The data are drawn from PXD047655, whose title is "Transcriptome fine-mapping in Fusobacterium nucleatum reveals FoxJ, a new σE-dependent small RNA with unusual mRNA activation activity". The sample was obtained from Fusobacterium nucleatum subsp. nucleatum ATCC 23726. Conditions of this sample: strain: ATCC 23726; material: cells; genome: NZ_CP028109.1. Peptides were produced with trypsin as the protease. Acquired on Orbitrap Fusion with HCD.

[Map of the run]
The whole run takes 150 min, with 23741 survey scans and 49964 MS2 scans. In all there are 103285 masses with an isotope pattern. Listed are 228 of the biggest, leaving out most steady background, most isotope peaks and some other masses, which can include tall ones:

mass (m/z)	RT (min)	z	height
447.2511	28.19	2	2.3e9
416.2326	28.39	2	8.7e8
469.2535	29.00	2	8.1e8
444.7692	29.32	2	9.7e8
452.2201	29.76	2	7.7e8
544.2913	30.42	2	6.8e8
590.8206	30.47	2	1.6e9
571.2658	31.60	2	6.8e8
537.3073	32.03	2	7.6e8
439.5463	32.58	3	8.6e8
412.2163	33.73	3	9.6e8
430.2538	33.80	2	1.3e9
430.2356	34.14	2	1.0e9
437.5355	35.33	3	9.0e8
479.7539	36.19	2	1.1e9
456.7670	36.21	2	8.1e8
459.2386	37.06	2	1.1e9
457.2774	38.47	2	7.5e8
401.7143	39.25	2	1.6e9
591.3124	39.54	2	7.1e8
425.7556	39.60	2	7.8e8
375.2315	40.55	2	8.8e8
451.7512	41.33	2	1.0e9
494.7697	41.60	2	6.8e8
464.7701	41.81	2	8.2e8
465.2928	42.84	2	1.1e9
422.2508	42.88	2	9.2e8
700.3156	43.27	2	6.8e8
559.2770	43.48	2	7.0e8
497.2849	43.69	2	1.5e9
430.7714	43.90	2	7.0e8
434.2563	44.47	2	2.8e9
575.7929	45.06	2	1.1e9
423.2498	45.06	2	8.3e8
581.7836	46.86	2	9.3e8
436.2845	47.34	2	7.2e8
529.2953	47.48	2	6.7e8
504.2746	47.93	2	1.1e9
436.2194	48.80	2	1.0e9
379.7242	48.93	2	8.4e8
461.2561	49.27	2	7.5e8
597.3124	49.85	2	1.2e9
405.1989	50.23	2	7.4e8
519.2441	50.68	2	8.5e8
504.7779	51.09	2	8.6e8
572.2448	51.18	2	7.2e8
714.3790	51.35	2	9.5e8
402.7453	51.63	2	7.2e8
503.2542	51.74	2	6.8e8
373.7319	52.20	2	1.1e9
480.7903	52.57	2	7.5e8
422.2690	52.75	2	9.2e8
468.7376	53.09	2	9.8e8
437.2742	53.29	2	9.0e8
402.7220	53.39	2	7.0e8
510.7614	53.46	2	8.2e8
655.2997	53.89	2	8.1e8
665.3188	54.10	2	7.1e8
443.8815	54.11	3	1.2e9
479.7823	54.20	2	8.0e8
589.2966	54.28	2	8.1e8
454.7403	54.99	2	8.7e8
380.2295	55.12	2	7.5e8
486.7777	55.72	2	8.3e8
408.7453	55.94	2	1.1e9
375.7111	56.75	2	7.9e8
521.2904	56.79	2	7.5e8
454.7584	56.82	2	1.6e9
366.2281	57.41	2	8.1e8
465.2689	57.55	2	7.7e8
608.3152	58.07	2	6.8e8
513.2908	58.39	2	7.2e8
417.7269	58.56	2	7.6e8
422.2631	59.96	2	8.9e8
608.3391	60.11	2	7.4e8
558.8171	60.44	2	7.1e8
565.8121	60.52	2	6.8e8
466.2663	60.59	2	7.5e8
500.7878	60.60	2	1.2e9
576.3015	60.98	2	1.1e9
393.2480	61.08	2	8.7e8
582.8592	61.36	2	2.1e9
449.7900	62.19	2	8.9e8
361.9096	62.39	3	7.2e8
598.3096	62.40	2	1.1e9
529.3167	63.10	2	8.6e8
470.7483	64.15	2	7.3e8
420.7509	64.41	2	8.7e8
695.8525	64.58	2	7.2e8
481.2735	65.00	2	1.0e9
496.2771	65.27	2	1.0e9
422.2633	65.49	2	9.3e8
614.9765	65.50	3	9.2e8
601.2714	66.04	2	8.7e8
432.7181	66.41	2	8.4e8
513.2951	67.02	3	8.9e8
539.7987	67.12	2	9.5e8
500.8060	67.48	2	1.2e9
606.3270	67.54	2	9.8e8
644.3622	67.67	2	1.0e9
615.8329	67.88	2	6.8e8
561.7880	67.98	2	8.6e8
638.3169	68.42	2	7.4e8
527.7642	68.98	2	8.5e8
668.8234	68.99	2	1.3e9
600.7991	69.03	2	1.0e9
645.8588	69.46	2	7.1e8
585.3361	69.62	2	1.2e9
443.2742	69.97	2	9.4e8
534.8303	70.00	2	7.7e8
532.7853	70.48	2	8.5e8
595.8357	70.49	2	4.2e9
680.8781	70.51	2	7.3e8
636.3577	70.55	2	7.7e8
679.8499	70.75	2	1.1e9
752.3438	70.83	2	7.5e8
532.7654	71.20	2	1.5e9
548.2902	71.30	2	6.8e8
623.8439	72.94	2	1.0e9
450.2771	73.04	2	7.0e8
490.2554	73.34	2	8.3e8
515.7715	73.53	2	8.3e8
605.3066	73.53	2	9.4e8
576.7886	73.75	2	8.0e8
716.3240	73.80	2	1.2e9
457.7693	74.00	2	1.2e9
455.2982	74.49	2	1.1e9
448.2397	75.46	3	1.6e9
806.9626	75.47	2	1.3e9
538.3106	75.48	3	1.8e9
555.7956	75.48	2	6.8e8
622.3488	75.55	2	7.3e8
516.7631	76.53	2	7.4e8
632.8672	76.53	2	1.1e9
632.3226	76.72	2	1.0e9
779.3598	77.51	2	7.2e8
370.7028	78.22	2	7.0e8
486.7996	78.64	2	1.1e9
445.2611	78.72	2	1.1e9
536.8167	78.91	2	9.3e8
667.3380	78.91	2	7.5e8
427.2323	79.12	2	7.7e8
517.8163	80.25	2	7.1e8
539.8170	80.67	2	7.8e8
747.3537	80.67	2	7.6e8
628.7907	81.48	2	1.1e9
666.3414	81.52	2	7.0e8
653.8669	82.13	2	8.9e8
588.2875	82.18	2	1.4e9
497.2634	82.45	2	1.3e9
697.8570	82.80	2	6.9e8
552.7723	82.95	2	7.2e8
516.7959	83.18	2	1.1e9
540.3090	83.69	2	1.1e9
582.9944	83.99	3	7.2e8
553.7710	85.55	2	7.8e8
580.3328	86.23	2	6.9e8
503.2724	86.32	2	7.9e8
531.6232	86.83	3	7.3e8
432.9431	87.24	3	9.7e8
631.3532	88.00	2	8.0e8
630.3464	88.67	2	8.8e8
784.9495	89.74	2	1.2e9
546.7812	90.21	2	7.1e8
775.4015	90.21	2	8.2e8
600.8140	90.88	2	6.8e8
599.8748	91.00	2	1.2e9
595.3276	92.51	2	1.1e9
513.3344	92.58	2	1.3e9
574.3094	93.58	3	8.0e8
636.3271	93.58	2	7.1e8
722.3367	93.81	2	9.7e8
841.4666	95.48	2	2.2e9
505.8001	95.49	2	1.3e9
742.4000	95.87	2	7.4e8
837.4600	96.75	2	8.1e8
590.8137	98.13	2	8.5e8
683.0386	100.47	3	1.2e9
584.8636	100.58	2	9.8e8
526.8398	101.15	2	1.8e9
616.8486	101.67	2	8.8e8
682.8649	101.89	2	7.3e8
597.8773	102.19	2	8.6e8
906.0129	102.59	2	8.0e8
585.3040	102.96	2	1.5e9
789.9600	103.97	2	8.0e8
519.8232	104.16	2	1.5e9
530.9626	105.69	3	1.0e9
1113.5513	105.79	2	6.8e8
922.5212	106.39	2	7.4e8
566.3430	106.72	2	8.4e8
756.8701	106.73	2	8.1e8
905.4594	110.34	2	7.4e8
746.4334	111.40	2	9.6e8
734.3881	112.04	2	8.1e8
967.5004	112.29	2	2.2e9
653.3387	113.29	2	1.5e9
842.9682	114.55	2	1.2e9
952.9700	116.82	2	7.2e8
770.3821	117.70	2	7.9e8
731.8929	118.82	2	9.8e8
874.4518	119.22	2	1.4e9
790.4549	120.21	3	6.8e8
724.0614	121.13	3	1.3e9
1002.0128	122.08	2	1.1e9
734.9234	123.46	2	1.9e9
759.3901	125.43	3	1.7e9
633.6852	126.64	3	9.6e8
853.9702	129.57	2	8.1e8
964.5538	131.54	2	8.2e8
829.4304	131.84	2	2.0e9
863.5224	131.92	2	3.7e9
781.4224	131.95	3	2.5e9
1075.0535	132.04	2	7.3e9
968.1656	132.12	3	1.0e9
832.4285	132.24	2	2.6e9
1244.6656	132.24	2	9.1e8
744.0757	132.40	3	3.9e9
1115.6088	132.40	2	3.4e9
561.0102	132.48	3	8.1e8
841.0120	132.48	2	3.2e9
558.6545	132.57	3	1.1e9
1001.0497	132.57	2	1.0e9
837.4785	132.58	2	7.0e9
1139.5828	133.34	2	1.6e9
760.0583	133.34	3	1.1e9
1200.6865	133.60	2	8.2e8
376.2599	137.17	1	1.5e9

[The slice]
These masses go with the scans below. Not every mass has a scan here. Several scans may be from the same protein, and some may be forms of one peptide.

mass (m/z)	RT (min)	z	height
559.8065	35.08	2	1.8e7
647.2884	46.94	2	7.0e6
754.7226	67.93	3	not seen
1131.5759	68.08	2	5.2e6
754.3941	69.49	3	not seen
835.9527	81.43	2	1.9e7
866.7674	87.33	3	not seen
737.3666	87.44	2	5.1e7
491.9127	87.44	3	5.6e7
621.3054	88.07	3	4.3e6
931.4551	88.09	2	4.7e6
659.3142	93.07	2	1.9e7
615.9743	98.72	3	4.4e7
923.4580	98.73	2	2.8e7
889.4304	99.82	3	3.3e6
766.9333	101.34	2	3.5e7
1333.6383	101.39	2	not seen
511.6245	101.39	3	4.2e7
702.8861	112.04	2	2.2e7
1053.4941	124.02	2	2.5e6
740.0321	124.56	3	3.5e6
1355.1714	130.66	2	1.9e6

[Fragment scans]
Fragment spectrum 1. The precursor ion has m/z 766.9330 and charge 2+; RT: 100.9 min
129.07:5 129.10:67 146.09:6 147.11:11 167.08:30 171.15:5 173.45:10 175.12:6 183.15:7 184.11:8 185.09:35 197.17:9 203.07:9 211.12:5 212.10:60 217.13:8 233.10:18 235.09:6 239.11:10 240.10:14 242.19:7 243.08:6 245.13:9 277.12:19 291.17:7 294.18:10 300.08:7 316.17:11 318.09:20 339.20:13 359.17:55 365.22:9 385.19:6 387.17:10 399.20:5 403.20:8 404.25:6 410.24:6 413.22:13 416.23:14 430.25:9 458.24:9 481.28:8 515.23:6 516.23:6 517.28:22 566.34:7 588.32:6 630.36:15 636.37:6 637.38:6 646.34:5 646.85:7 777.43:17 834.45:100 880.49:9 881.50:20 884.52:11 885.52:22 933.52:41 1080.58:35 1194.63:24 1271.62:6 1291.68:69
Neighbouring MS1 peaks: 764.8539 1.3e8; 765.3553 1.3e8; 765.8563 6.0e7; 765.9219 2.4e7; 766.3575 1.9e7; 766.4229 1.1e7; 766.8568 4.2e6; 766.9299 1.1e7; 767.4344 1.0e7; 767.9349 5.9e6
Hits:
1. KIPNFVGFITGPSR | 0.99
Matched peaks: 834.45 y8, 1291.68 y12, 359.17 int(PNF), 933.52 y9, 1080.58 y10, 1194.63 y11, 517.28 y5, 777.43 y7, 630.36 y6, 416.23 y4, 458.24 int(PNFV), 242.19 b2, 646.85 y12++ isotope, 175.12 y1, 646.34 y12++, 399.20 y4-NH3

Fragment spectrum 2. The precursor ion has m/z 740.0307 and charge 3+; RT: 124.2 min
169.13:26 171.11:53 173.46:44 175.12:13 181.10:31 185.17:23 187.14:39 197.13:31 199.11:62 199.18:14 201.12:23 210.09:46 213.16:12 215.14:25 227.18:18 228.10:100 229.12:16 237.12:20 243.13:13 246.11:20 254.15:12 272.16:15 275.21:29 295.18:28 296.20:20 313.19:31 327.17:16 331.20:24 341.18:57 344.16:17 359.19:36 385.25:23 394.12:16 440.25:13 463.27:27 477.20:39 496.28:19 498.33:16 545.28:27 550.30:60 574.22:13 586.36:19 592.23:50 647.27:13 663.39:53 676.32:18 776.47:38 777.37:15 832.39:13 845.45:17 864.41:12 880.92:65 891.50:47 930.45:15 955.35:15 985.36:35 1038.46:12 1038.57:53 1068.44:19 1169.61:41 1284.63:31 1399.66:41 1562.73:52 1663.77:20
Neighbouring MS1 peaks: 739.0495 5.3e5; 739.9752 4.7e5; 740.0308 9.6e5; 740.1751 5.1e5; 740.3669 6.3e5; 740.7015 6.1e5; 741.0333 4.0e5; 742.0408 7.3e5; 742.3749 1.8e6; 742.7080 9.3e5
Hits:
1. GSTIVPTYDDMFDILSGMKK | 0.99
Matched peaks: 228.10 b3-H2O, 880.92 y15++, 199.11 int(PT), 550.30 y5, 341.18 b4-H2O, 1038.57 y9, 171.11 int(PT-CO), 663.39 y6, 1562.73 y13, 592.23 int(PTYDD), 891.50 y8, 1399.66 y12, 1169.61 y10, 187.14 int(TI-CO), 477.20 int(PTYD), 776.47 y7, 359.19 b4, 1284.63 y11, 197.13 int(VP), 181.10 int(PT-H2O), 275.21 y2, 463.27 y4, 169.13 int(VP-CO), 215.14 int(TI), 331.20 a4, 201.12 int(LS), 185.17 int(IV-CO), 1663.77 y14, 246.11 b3, 227.18 int(IL), 229.12 int(DI), 394.12 int(YDD), 930.45 y16++, 199.18 int(IL-CO), 832.39 y14++, 440.25 b5-H2O, 213.16 int(IV)

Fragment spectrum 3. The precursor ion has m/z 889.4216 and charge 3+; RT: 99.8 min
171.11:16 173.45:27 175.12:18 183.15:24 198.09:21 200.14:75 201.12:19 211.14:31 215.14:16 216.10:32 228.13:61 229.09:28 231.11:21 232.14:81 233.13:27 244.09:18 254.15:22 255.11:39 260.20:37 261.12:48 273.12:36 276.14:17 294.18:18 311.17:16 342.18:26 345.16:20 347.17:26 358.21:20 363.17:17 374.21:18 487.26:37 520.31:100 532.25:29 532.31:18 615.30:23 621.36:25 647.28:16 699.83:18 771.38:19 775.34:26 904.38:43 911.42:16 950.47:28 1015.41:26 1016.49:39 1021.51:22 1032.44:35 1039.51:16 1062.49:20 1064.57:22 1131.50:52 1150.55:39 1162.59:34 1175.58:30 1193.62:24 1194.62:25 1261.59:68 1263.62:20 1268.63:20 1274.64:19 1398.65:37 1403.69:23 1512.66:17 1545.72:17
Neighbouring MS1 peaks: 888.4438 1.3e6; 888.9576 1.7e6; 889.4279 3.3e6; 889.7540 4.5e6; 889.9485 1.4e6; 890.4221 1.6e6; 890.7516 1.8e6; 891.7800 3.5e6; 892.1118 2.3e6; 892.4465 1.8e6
Hits:
1. GGLSEAQHGIAELGTIVQEQDDADGR | 0.85
2. something unlisted | 0.15
Matched peaks: 232.14 y2, 200.14 a3, 228.13 b3, 1150.55 b12, 950.47 b10, 1015.41 y9-H2O, 347.17 y3, 1403.69 b15-H2O, 1021.51 b11, 244.09 int(ADG), 175.12 y1

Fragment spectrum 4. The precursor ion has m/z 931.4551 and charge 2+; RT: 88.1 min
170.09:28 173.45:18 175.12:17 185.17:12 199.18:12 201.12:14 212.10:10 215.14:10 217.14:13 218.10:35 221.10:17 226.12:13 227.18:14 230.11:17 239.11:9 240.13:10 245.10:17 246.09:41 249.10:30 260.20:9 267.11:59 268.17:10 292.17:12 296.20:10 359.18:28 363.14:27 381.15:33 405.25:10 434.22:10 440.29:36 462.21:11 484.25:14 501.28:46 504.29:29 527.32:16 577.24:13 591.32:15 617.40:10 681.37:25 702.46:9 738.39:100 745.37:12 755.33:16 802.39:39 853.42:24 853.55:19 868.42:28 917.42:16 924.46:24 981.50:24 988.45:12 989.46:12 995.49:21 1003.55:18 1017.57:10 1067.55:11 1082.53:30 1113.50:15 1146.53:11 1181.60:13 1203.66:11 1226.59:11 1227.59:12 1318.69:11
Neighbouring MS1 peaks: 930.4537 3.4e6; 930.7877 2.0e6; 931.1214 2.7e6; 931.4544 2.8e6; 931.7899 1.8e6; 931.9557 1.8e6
Hits:
1. EHNVDSISLFESPM(+15.99)LK | 0.90
Matched peaks: 267.11 b2, 440.29 y4-CH4SO, 381.15 b3, 249.10 b2-H2O, 504.29 y4, 363.14 b3-H2O, 1003.55 y9-CH4SO, 527.32 y5-CH4SO, 591.32 y5, 577.24 b5-H2O, 1318.69 y12-CH4SO, 1067.55 y9, 462.21 b4-H2O, 1203.66 y11-CH4SO, 239.11 a2, 260.20 y2

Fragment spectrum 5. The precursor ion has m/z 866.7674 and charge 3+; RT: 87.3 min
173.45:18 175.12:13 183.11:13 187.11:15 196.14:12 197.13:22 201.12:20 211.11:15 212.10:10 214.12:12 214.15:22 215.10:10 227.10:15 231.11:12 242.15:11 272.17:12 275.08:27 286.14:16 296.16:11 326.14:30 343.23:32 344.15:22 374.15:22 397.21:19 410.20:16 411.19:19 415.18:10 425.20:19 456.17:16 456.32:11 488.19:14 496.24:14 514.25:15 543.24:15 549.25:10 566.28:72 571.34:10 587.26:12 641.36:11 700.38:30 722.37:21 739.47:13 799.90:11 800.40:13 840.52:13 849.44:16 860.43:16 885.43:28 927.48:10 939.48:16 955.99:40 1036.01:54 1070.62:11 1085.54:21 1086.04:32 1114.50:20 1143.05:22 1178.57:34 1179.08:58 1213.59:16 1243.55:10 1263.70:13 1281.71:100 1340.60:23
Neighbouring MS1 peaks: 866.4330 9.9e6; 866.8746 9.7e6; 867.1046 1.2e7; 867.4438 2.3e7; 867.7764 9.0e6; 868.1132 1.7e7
Hits: unassigned

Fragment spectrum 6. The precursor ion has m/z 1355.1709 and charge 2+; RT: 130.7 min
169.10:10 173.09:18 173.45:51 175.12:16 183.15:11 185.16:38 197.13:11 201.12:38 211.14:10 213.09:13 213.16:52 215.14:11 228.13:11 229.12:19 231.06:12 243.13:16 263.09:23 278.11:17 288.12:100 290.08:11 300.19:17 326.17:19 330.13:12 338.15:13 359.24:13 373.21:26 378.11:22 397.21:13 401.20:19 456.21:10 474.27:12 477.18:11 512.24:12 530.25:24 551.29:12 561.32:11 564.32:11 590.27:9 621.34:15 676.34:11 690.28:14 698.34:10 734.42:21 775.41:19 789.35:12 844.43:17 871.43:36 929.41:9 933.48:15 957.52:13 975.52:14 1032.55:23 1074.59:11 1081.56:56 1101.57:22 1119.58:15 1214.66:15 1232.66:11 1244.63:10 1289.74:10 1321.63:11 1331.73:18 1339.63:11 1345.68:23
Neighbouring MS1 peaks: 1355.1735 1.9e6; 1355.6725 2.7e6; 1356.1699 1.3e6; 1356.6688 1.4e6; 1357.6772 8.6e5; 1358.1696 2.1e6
Hits:
1. TADIEC(+57.02)VGTVGVHGPIDVSIVIVDDE | 0.90
Matched peaks: 288.12 b3, 373.21 a4, 530.25 b5, 263.09 y2, 378.11 y3, 326.17 int(PID), 401.20 b4, 173.09 b2, 300.19 int(VSI), 690.28 b6, 330.13 int(VDD), 512.24 b5-H2O, 789.35 b7, 477.18 y4, 1321.63 b13-H2O, 1339.63 b13, 929.41 b9-H2O, 590.27 y5

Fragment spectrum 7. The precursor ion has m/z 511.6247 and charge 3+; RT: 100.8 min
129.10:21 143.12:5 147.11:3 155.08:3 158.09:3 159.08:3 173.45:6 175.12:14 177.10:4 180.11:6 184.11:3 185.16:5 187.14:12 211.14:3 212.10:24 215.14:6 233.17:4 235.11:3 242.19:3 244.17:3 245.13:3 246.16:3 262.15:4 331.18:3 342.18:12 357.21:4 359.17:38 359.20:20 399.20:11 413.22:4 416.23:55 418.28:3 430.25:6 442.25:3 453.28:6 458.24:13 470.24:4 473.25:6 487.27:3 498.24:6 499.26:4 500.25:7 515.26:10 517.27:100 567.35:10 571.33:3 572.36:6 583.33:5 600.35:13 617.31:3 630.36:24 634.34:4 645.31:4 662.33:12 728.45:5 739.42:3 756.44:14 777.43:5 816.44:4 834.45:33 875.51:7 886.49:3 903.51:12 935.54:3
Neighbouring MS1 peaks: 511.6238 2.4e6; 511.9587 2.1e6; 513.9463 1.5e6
The same neutral mass as scan 1, in a different charge state and at about the same time. Shared peaks include that scan's b2, y1, y4, y5, y6, y7 and y8.
Hits:
1. KIPNFVGFITGPSR | 0.99
Matched peaks: 517.27 y5, 416.23 y4, 359.17 int(PNF), 834.45 y8, 630.36 y6, 212.10 int(PN), 359.20 y3, 756.44 b7, 175.12 y1, 458.24 int(PNFV), 600.35 b5, 342.18 y3-NH3, 903.51 b8, 187.14 int(IT-CO), 662.33 int(PNFVGF), 399.20 y4-NH3, 515.26 int(PNFVG), 875.51 a8, 500.25 y5-NH3, 572.36 a5, 180.11 y3++, 453.28 b4, 215.14 int(IT), 583.33 b5-NH3, 777.43 y7, 728.45 a7, 262.15 y2, 499.26 y5-H2O, 816.44 y8-H2O, 155.08 int(GP), 242.19 b2, 886.49 b8-NH3, 211.14 int(IP), 158.09 y1-NH3, 739.42 b7-NH3, 159.08 int(TG), 184.11 int(PN-CO), 245.13 y2-NH3

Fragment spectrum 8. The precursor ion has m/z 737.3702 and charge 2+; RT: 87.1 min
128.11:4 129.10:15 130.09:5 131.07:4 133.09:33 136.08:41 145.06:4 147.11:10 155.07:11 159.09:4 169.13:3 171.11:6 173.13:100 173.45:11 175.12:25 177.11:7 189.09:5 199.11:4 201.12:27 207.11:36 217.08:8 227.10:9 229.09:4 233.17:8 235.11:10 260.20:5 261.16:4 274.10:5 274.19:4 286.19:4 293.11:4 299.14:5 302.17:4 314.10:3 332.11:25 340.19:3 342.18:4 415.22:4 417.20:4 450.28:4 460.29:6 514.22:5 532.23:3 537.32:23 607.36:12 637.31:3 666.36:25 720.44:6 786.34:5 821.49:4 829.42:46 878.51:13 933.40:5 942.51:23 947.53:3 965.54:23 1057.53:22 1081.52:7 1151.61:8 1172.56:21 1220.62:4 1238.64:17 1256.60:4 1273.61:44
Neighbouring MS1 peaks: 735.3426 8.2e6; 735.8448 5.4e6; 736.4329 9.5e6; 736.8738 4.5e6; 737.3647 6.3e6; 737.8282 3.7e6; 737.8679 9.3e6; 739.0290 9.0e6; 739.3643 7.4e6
Hits:
1. SITDDLYESFKR | 0.90
Matched peaks: 173.13 a2, 829.42 y6, 1273.61 y10, 136.08 imm. Y, 207.11 int(SF-CO), 201.12 b2, 332.11 int(TDD), 666.36 y5, 175.12 y1, 537.32 y4, 942.51 y7, 1057.53 y8, 1172.56 y9, 235.11 int(SF), 217.08 int(TD), 189.09 int(TD-CO), 514.22 b5-H2O, 302.17 b3, 286.19 y2-NH3, 450.28 y3, 415.22 y6++, 293.11 int(YE), 417.20 b4, 637.31 y10++, 532.23 b5, 314.10 int(TDD-H2O)

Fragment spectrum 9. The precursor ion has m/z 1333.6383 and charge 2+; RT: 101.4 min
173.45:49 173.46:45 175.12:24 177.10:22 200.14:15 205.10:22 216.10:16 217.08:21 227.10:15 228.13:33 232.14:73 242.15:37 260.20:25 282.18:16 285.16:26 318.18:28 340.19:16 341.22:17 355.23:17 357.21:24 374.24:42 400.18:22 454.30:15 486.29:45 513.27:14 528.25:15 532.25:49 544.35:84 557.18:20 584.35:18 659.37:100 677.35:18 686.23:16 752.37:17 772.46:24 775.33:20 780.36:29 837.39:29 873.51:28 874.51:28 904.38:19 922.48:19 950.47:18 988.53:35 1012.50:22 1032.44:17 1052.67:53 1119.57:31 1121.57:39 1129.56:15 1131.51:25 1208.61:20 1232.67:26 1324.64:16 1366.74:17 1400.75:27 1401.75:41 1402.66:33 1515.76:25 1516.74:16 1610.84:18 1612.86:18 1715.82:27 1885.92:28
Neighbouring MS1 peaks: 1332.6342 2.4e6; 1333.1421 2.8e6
Hits:
1. GGLSEAQHGIAELGTIVQEQDNADGR as its M+1 isotope | 0.90
Matched peaks: 232.14 y2, 532.25 y5, 242.15 int(GIA), 1402.66 y13, 228.13 b3, 837.39 b9, 780.36 b8, 1885.92 y18, 1715.82 y16, 1131.51 y10, 175.12 y1, 775.33 y7, 922.48 a10, 904.38 y8, 950.47 b10, 752.37 a8, 341.22 int(IVQ), 1032.44 y9, 1324.64 precursor-NH3++, 200.14 a3

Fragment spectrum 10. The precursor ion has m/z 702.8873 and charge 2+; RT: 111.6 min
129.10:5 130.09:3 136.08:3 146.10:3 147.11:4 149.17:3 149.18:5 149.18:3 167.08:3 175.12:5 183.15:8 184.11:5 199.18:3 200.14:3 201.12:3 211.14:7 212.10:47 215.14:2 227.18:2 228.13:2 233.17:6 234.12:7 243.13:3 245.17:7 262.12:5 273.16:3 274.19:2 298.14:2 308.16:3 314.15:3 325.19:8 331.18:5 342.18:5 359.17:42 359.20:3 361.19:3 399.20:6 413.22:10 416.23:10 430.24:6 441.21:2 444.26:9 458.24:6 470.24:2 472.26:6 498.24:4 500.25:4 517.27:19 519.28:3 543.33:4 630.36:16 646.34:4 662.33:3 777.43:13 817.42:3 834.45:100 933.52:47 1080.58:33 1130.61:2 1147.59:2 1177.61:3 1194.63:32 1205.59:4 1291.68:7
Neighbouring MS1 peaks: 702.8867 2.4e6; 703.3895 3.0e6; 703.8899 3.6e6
Relative to scan 1, the neutral mass is about 128.09 Da lighter. Recurring here: scan 1's y6, y7, y8, y9, y10, y11, y12 and y12++.
Hits:
1. IPNFVGFITGPSR | 0.99
Matched peaks: 834.45 y8, 933.52 y9, 212.10 int(PN), 359.17 int(PNF), 1080.58 y10, 1194.63 y11, 517.27 y5, 630.36 y6, 777.43 y7, 416.23 y4, 444.26 a4, 325.19 b3, 183.15 a2, 234.12 int(NF-CO), 1291.68 y12, 211.14 b2, 399.20 y4-NH3, 458.24 int(PNFV), 472.26 b4, 262.12 int(NF), 342.18 y3-NH3, 184.11 int(PN-CO), 175.12 y1, 500.25 y5-NH3, 646.34 y12++, 1177.61 y11-NH3, 359.20 y3, 308.16 b3-NH3, 662.33 int(PNFVGF), 361.19 int(NFV), 817.42 y8-NH3, 215.14 int(IT)

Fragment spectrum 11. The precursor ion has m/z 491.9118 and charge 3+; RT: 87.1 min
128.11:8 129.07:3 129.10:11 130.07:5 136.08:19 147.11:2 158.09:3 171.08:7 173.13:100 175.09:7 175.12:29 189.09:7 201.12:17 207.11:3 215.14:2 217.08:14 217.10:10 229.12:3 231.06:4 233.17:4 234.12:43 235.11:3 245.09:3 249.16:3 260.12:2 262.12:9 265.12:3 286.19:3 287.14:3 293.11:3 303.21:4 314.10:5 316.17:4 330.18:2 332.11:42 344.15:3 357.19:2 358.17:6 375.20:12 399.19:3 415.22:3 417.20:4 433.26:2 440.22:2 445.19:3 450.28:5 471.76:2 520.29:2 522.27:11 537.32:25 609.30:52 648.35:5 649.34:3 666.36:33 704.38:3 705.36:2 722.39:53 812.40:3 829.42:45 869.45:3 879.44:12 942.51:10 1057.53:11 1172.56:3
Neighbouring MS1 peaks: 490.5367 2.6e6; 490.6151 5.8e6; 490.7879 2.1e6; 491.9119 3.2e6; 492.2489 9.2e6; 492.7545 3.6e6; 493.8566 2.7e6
The same neutral mass as scan 8, in a different charge state and at about the same time. The peaks in common include that scan's y3, y4, y5, y6, y6++, y7, y8 and y9.
Hits:
1. SITDDLYESFKR | 0.99
Matched peaks: 173.13 a2, 829.42 y6, 332.11 int(TDD), 666.36 y5, 175.12 y1, 537.32 y4, 136.08 imm. Y, 201.12 b2, 217.08 int(TD), 1057.53 y8, 217.10 int(SF-H2O), 942.51 y7, 189.09 int(TD-CO), 450.28 y3, 648.35 y5-H2O, 314.10 int(TDD-H2O), 303.21 y2, 231.06 int(DD), 417.20 b4, 415.22 y6++, 812.40 y6-NH3, 158.09 y1-NH3, 286.19 y2-NH3, 1172.56 y9, 344.15 int(DDL), 235.11 int(SF), 293.11 int(YE), 445.19 int(ITDD), 229.12 int(DL), 399.19 b4-H2O, 265.12 int(YE-CO), 207.11 int(SF-CO), 520.29 y4-NH3, 471.76 y7++, 433.26 y3-NH3, 215.14 int(IT)

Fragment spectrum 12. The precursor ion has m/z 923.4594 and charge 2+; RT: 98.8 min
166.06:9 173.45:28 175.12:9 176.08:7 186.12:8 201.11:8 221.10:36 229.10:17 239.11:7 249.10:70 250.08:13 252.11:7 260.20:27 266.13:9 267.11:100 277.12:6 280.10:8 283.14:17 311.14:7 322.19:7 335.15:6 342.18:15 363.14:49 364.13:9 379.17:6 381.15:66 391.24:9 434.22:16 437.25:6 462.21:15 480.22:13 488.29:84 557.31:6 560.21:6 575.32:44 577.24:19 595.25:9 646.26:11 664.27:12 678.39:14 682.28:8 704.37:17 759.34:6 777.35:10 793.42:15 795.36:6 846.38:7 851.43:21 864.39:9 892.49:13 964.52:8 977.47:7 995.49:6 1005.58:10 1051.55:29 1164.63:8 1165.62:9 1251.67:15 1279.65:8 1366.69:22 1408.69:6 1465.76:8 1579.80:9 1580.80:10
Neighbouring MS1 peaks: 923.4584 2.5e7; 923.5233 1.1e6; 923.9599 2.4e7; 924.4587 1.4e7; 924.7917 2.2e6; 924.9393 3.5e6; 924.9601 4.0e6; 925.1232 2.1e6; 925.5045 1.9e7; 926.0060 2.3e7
Relative to scan 4, the neutral mass is about 15.99 Da lighter. The peaks in common include that scan's b2, b3 and y2. Shifted by that mass: that scan's y4 to 488.29, y5 to 575.32, y9 to 1051.55.
Hits:
1. EHNVDSISLFESPMLK | 0.99
Matched peaks: 267.11 b2, 488.29 y4, 249.10 b2-H2O, 381.15 b3, 363.14 b3-H2O, 575.32 y5, 1051.55 y9, 260.20 y2, 1366.69 y12, 851.43 y7, 577.24 b5-H2O, 229.10 int(PM), 704.37 y6, 1251.67 y11, 462.21 b4-H2O, 342.18 int(PML), 480.22 b4, 664.27 b6-H2O, 1580.80 y14 isotope, 777.35 b7-H2O, 1579.80 y14, 391.24 y3, 595.25 b5, 864.39 b8-H2O, 364.13 b3-NH3, 1164.63 y10, 682.28 b6, 1465.76 y13, 201.11 int(PM-CO), 964.52 y8, 239.11 a2, 252.11 int(HN), 977.47 b9-H2O, 277.12 int(FE), 795.36 b7, 995.49 b9, 557.31 y5-H2O
Probable co-eluting peptide: FYEENC(+57.02)LVDQIYVR (2+), giving 175.12 y1, 311.14 b2, 437.25 y3, 678.39 y5, 793.42 y6, 892.49 y7, 1005.58 y8, 1279.65 y10, 1408.69 y11

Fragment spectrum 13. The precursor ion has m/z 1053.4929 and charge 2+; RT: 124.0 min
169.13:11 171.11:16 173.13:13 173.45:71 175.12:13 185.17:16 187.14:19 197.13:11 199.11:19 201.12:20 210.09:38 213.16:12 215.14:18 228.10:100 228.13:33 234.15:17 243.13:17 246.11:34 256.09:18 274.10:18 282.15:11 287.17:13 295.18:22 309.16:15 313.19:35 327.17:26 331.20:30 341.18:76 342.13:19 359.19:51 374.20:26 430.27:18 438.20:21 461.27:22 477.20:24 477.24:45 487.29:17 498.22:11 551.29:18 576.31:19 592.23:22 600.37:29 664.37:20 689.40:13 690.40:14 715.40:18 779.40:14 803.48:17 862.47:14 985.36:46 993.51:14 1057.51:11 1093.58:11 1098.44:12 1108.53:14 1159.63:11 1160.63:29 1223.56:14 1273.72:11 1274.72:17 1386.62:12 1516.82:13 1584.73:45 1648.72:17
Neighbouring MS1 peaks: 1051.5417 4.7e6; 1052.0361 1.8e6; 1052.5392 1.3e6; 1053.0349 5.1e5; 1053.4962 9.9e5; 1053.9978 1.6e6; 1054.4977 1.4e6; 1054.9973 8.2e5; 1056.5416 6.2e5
Against scan 2, the neutral mass is about 112.10 Da lighter. The peaks in common include scan 2's b3 and b4. Shifted by that mass: scan 2's y5 to 438.20 (y4 here), y6 to 551.29 (y5 here), y7 to 664.37 (y6 here), y8 to 779.40 (y7 here), y10 to 1057.51 (y9 here).
Hits:
1. GSTIVPTYDDMFDILSGM(+15.99)K | 0.90
Matched peaks: 228.10 b3-H2O, 341.18 b4-H2O, 359.19 b4, 1584.73 y14-CH4SO, 246.11 b3, 331.20 a4, 600.37 y6-CH4SO, 374.20 y4-CH4SO, 477.20 int(PTYD), 592.23 int(PTYDD), 438.20 y4, 664.37 y6, 715.40 y7-CH4SO, 551.29 y5, 1648.72 y14, 487.29 y5-CH4SO, 1108.53 y10-CH4SO, 1223.56 y11-CH4SO, 779.40 y7, 862.47 y8-CH4SO, 993.51 y9-CH4SO, 287.17 y3-CH4SO, 1386.62 y12-CH4SO, 1057.51 y9

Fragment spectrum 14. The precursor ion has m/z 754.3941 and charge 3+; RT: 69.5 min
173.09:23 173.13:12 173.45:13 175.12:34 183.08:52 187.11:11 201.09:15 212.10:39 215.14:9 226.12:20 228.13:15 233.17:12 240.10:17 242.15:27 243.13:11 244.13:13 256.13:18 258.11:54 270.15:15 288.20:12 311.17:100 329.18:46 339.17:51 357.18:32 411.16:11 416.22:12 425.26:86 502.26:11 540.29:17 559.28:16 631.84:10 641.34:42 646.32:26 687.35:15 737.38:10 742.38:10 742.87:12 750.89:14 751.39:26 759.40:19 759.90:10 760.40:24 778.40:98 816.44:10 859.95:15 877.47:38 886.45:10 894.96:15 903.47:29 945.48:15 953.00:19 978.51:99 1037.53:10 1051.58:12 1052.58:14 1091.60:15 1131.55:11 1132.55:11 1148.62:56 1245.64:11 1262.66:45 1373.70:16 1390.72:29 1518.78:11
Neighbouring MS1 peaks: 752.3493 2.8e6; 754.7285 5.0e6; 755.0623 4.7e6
Hits:
1. EAGVVSSLQQNGITVHTDHIR | 0.99
Matched peaks: 978.51 y8, 778.40 y6, 425.26 y3, 1148.62 y10, 258.11 b3, 183.08 b2-H2O, 339.17 b4-H2O, 329.18 a4, 1262.66 y11, 641.34 y5, 877.47 y7, 175.12 y1, 357.18 b4, 1390.72 y12, 903.47 y16++, 242.15 int(LQ), 751.39 y13-NH3++, 173.09 a2, 953.00 y17++, 540.29 y4, 240.10 b3-H2O, 1373.70 y12-NH3, 894.96 y16-NH3++, 687.35 y12-NH3++, 201.09 b2, 228.13 int(AGV), 1091.60 y9, 859.95 y15++, 750.89 y13-H2O++, 416.22 int(SSLQ), 288.20 y2, 1518.78 y13, 187.11 int(VS), 1245.64 y11-NH3, 631.84 y11++, 816.44 y14++, 759.90 y13++, 215.14 int(IT)
Probable co-eluting peptide: DKMDAWLSGPNGSK (2+), giving 244.13 b2, 502.26 y5, 559.28 y6, 646.32 y7, 759.40 y8, 945.48 y9, 1131.55 y11

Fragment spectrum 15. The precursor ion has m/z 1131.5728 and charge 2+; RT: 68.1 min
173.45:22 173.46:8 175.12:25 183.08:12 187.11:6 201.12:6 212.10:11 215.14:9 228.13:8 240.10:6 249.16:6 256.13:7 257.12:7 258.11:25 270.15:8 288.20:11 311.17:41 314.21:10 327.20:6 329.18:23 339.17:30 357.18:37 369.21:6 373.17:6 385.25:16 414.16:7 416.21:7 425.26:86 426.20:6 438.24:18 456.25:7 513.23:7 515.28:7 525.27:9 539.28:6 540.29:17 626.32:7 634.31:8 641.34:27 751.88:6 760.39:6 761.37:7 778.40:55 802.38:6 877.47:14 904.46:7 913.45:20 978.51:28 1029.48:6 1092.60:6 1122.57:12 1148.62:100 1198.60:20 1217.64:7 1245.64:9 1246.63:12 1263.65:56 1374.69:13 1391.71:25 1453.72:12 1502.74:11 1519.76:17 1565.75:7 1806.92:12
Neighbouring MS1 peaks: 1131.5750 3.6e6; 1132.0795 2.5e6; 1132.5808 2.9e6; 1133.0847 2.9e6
Against scan 14, this peptide measures about 0.97 Da heavier. Recurring here: scan 14's y2, y3, y4, y5, y6, y7, y8 and y10. Moved by the same mass, divided by the ion's charge: that scan's y11 to 1263.65, y12 to 1391.71, y13 to 1519.76, y13++ to 760.39.
Hits:
1. EAGVVSSLQQN(+0.98)GITVHTDHIR | 0.99
Matched peaks: 1148.62 y10, 425.26 y3, 1263.65 y11, 778.40 y6, 357.18 b4, 339.17 b4-H2O, 978.51 y8, 641.34 y5, 1391.71 y12, 175.12 y1, 258.11 b3, 329.18 a4, 438.24 b5-H2O, 540.29 y4, 1519.76 y13, 877.47 y7, 1374.69 y12-NH3, 1246.63 y11-NH3, 1122.57 precursor-H2O++, 183.08 b2-H2O, 1806.92 y16, 288.20 y2, 1502.74 y13-NH3, 314.21 int(ITV), 1245.64 y11-H2O, 525.27 b6-H2O, 215.14 int(IT), 228.13 int(AGV), 257.12 int(QQ), 416.21 int(SSLQ), 456.25 b5, 761.37 y6-NH3, 327.20 int(AGVV), 751.88 y13-NH3++, 760.39 y13++, 240.10 b3-H2O, 187.11 int(VS), 201.12 int(SL)

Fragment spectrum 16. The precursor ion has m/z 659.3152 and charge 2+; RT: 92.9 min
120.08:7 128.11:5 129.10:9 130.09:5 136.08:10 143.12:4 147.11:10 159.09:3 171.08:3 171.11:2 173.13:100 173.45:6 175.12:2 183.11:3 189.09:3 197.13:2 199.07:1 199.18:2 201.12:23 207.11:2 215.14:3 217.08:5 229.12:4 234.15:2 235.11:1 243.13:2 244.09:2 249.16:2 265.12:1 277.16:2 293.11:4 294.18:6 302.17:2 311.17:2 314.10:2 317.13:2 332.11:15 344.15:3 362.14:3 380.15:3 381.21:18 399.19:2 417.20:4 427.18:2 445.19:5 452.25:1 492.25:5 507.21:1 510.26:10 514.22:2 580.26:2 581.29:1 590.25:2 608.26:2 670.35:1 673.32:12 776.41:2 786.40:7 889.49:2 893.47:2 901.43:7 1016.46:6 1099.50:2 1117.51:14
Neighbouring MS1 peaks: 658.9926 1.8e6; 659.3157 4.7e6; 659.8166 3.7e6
Compared with scan 11, this peptide measures about 156.10 Da lighter. The peaks in common include that scan's b2 and b4. Shifted by that mass: that scan's y2 to 147.11 (y1 here), y3 to 294.18 (y2 here), y4 to 381.21 (y3 here), y5 to 510.26 (y4 here), y6 to 673.32 (y5 here).
Hits:
1. SITDDLYESFK | 0.99
Matched peaks: 173.13 a2, 201.12 b2, 381.21 y3, 332.11 int(TDD), 1117.51 y9, 673.32 y5, 510.26 y4, 147.11 y1, 136.08 imm. Y, 129.10 y1-H2O, 786.40 y6, 901.43 y7, 120.08 imm. F, 294.18 y2, 1016.46 y8, 217.08 int(TD), 445.19 int(ITDD), 130.09 y1-NH3, 492.25 y4-H2O, 293.11 int(YE), 229.12 int(DL), 417.20 b4, 344.15 int(DDL), 362.14 int(YES-H2O), 215.14 int(IT), 189.09 int(TD-CO), 380.15 int(YES), 183.11 b2-H2O, 207.11 int(SF-CO), 277.16 y2-NH3, 302.17 b3, 514.22 b5-H2O, 197.13 int(IT-H2O), 314.10 int(TDD-H2O), 1099.50 y9-H2O, 399.19 b4-H2O, 265.12 int(YE-CO), 199.07 int(TD-H2O), 235.11 int(SF), 507.21 int(DDLY)

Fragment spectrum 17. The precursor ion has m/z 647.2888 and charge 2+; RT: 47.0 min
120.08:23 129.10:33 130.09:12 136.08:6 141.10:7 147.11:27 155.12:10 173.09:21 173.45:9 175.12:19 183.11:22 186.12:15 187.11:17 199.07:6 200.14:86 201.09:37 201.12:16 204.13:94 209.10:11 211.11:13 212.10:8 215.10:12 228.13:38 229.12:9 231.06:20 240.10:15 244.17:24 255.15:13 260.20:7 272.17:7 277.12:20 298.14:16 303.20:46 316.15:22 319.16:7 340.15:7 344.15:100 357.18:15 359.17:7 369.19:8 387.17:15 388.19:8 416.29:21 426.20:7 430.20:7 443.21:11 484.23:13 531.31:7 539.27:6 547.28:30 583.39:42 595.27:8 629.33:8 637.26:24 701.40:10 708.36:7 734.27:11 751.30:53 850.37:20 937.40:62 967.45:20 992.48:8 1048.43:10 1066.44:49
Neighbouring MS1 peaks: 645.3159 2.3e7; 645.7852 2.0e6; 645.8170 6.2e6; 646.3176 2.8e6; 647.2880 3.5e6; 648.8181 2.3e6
Hits:
1. NLESVNGNC(+57.02)MR | 0.99
Matched peaks: 200.14 a2, 937.40 y8, 751.30 y6, 1066.44 y9, 228.13 b2, 637.26 y5, 316.15 int(ESV), 850.37 y7, 175.12 y1, 298.14 int(ESV-H2O), 357.18 b3, 211.11 b2-NH3, 734.27 y6-NH3, 1048.43 y9-H2O, 430.20 int(ESVN), 426.20 b4-H2O, 340.15 b3-NH3

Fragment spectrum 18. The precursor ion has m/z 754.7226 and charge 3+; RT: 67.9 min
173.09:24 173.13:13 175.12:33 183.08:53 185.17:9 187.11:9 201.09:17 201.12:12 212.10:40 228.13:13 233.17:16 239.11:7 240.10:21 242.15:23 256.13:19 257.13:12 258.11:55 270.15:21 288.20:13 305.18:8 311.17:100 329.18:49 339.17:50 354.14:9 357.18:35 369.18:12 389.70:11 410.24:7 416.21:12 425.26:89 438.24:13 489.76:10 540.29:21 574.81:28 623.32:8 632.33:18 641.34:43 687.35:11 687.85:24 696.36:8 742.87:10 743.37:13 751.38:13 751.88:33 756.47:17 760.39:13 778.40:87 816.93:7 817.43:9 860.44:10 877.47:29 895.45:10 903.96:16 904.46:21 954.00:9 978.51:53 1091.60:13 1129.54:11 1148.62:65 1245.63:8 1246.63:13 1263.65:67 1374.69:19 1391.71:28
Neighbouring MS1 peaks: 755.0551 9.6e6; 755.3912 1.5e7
The same neutral mass as scan 15, in a different charge state and at about the same time. Recurring here: that scan's y5, y6, y7, y8, y10, y11, y12 and y13++.
Hits:
1. EAGVVSSLQQN(+0.98)GITVHTDHIR | 0.99
Matched peaks: 425.26 y3, 778.40 y6, 1263.65 y11, 1148.62 y10, 258.11 b3, 978.51 y8, 183.08 b2-H2O, 339.17 b4-H2O, 329.18 a4, 641.34 y5, 357.18 b4, 175.12 y1, 751.88 y13-NH3++, 877.47 y7, 1391.71 y12, 574.81 y10++, 687.85 y12-NH3++, 173.09 a2, 242.15 int(LQ), 540.29 y4, 240.10 b3-H2O, 904.46 y16++ isotope, 1374.69 y12-NH3, 632.33 y11++, 201.09 b2, 903.96 y16++, 1246.63 y11-NH3, 1091.60 y9, 173.13 int(SL-CO), 760.39 y13++, 438.24 b5-H2O, 751.38 y13-H2O++, 228.13 int(AGV), 288.20 y2, 257.13 int(QQ), 416.21 int(SSLQ), 201.12 int(SL), 687.35 y12-H2O++, 389.70 y6++, 489.76 y8++, 895.45 y16-NH3++, 860.44 y15++, 354.14 int(HTD), 817.43 y14++ isotope, 187.11 int(VS), 696.36 y12++, 623.32 y5-H2O, 1245.63 y11-H2O, 816.93 y14++, 239.11 int(HT)

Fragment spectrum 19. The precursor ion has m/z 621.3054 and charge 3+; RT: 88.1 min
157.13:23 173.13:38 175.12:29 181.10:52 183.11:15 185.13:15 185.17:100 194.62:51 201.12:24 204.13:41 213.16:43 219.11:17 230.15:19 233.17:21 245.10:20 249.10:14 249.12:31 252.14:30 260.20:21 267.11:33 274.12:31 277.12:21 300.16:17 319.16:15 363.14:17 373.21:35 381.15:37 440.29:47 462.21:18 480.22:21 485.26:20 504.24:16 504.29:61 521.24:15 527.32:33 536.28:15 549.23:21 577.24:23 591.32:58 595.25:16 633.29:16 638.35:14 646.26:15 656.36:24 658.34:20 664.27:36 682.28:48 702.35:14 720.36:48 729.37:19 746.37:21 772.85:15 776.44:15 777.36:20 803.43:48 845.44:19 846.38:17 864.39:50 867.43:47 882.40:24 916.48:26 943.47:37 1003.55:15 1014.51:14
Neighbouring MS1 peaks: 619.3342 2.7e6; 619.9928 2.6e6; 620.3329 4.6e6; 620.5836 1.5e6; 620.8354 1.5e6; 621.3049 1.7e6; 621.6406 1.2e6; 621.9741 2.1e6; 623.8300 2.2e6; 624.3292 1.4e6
The same neutral mass as scan 4, at another charge and at about the same time. Shared peaks include scan 4's b2, b3, y2, y4 and y5.
Hits:
1. EHNVDSISLFESPM(+15.99)LK | 0.99
Matched peaks: 504.29 y4, 591.32 y5, 864.39 b8-H2O, 803.43 y7-CH4SO, 720.36 y6, 682.28 b6, 867.43 y7, 440.29 y4-CH4SO, 381.15 b3, 664.27 b6-H2O, 527.32 y5-CH4SO, 267.11 b2, 882.40 b8, 656.36 y6-CH4SO, 577.24 b5-H2O, 480.22 b4, 260.20 y2, 777.36 b7-H2O, 462.21 b4-H2O, 363.14 b3-H2O, 595.25 b5, 1003.55 y9-CH4SO, 249.10 b2-H2O, 702.35 y6-H2O

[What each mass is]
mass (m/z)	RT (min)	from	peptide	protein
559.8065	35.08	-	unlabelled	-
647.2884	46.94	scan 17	NLESVNGNC(+57.02)MR	LUD domain-containing protein (D5REL7)
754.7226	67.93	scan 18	EAGVVSSLQQN(+0.98)GITVHTDHIR	LUD domain-containing protein (D5REL7)
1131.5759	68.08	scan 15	EAGVVSSLQQN(+0.98)GITVHTDHIR	LUD domain-containing protein (D5REL7)
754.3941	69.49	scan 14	EAGVVSSLQQNGITVHTDHIR	LUD domain-containing protein (D5REL7)
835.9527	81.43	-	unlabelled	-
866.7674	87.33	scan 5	unlabelled	-
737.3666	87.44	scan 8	SITDDLYESFKR	LUD domain-containing protein (D5REL7)
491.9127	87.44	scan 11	SITDDLYESFKR	LUD domain-containing protein (D5REL7)
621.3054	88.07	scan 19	EHNVDSISLFESPM(+15.99)LK	LUD domain-containing protein (D5REL7)
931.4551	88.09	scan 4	EHNVDSISLFESPM(+15.99)LK	LUD domain-containing protein (D5REL7)
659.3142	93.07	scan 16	SITDDLYESFK	LUD domain-containing protein (D5REL7)
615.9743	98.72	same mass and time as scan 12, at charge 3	EHNVDSISLFESPMLK	LUD domain-containing protein (D5REL7)
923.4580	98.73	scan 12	EHNVDSISLFESPMLK	LUD domain-containing protein (D5REL7)
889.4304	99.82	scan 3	GGLSEAQHGIAELGTIVQEQDDADGR	LUD domain-containing protein (D5REL7) (or a close relative)
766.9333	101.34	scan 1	KIPNFVGFITGPSR	LUD domain-containing protein (D5REL7)
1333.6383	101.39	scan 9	GGLSEAQHGIAELGTIVQEQDNADGR as its M+1 isotope	LUD domain-containing protein (D5REL7)
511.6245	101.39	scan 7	KIPNFVGFITGPSR	LUD domain-containing protein (D5REL7)
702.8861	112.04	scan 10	IPNFVGFITGPSR	LUD domain-containing protein (D5REL7)
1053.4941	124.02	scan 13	GSTIVPTYDDMFDILSGM(+15.99)K	LUD domain-containing protein (D5REL7)
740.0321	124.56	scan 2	GSTIVPTYDDMFDILSGMKK	LUD domain-containing protein (D5REL7)
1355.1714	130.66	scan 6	TADIEC(+57.02)VGTVGVHGPIDVSIVIVDDE	LUD domain-containing protein (D5REL7)

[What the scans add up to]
- Scans 1, 2, 3, 4, 6, 7, 8, 9, 10, 11, 12, 13, 14, 15, 16, 17, 18 and 19: 12 peptides of LUD domain-containing protein (HMPREF0397_1652, D5REL7). These scans cover residues 3-25, 41-77, 85-110 and 125-183 of its 183 residues. 1 of the peptides could also come from a close relative.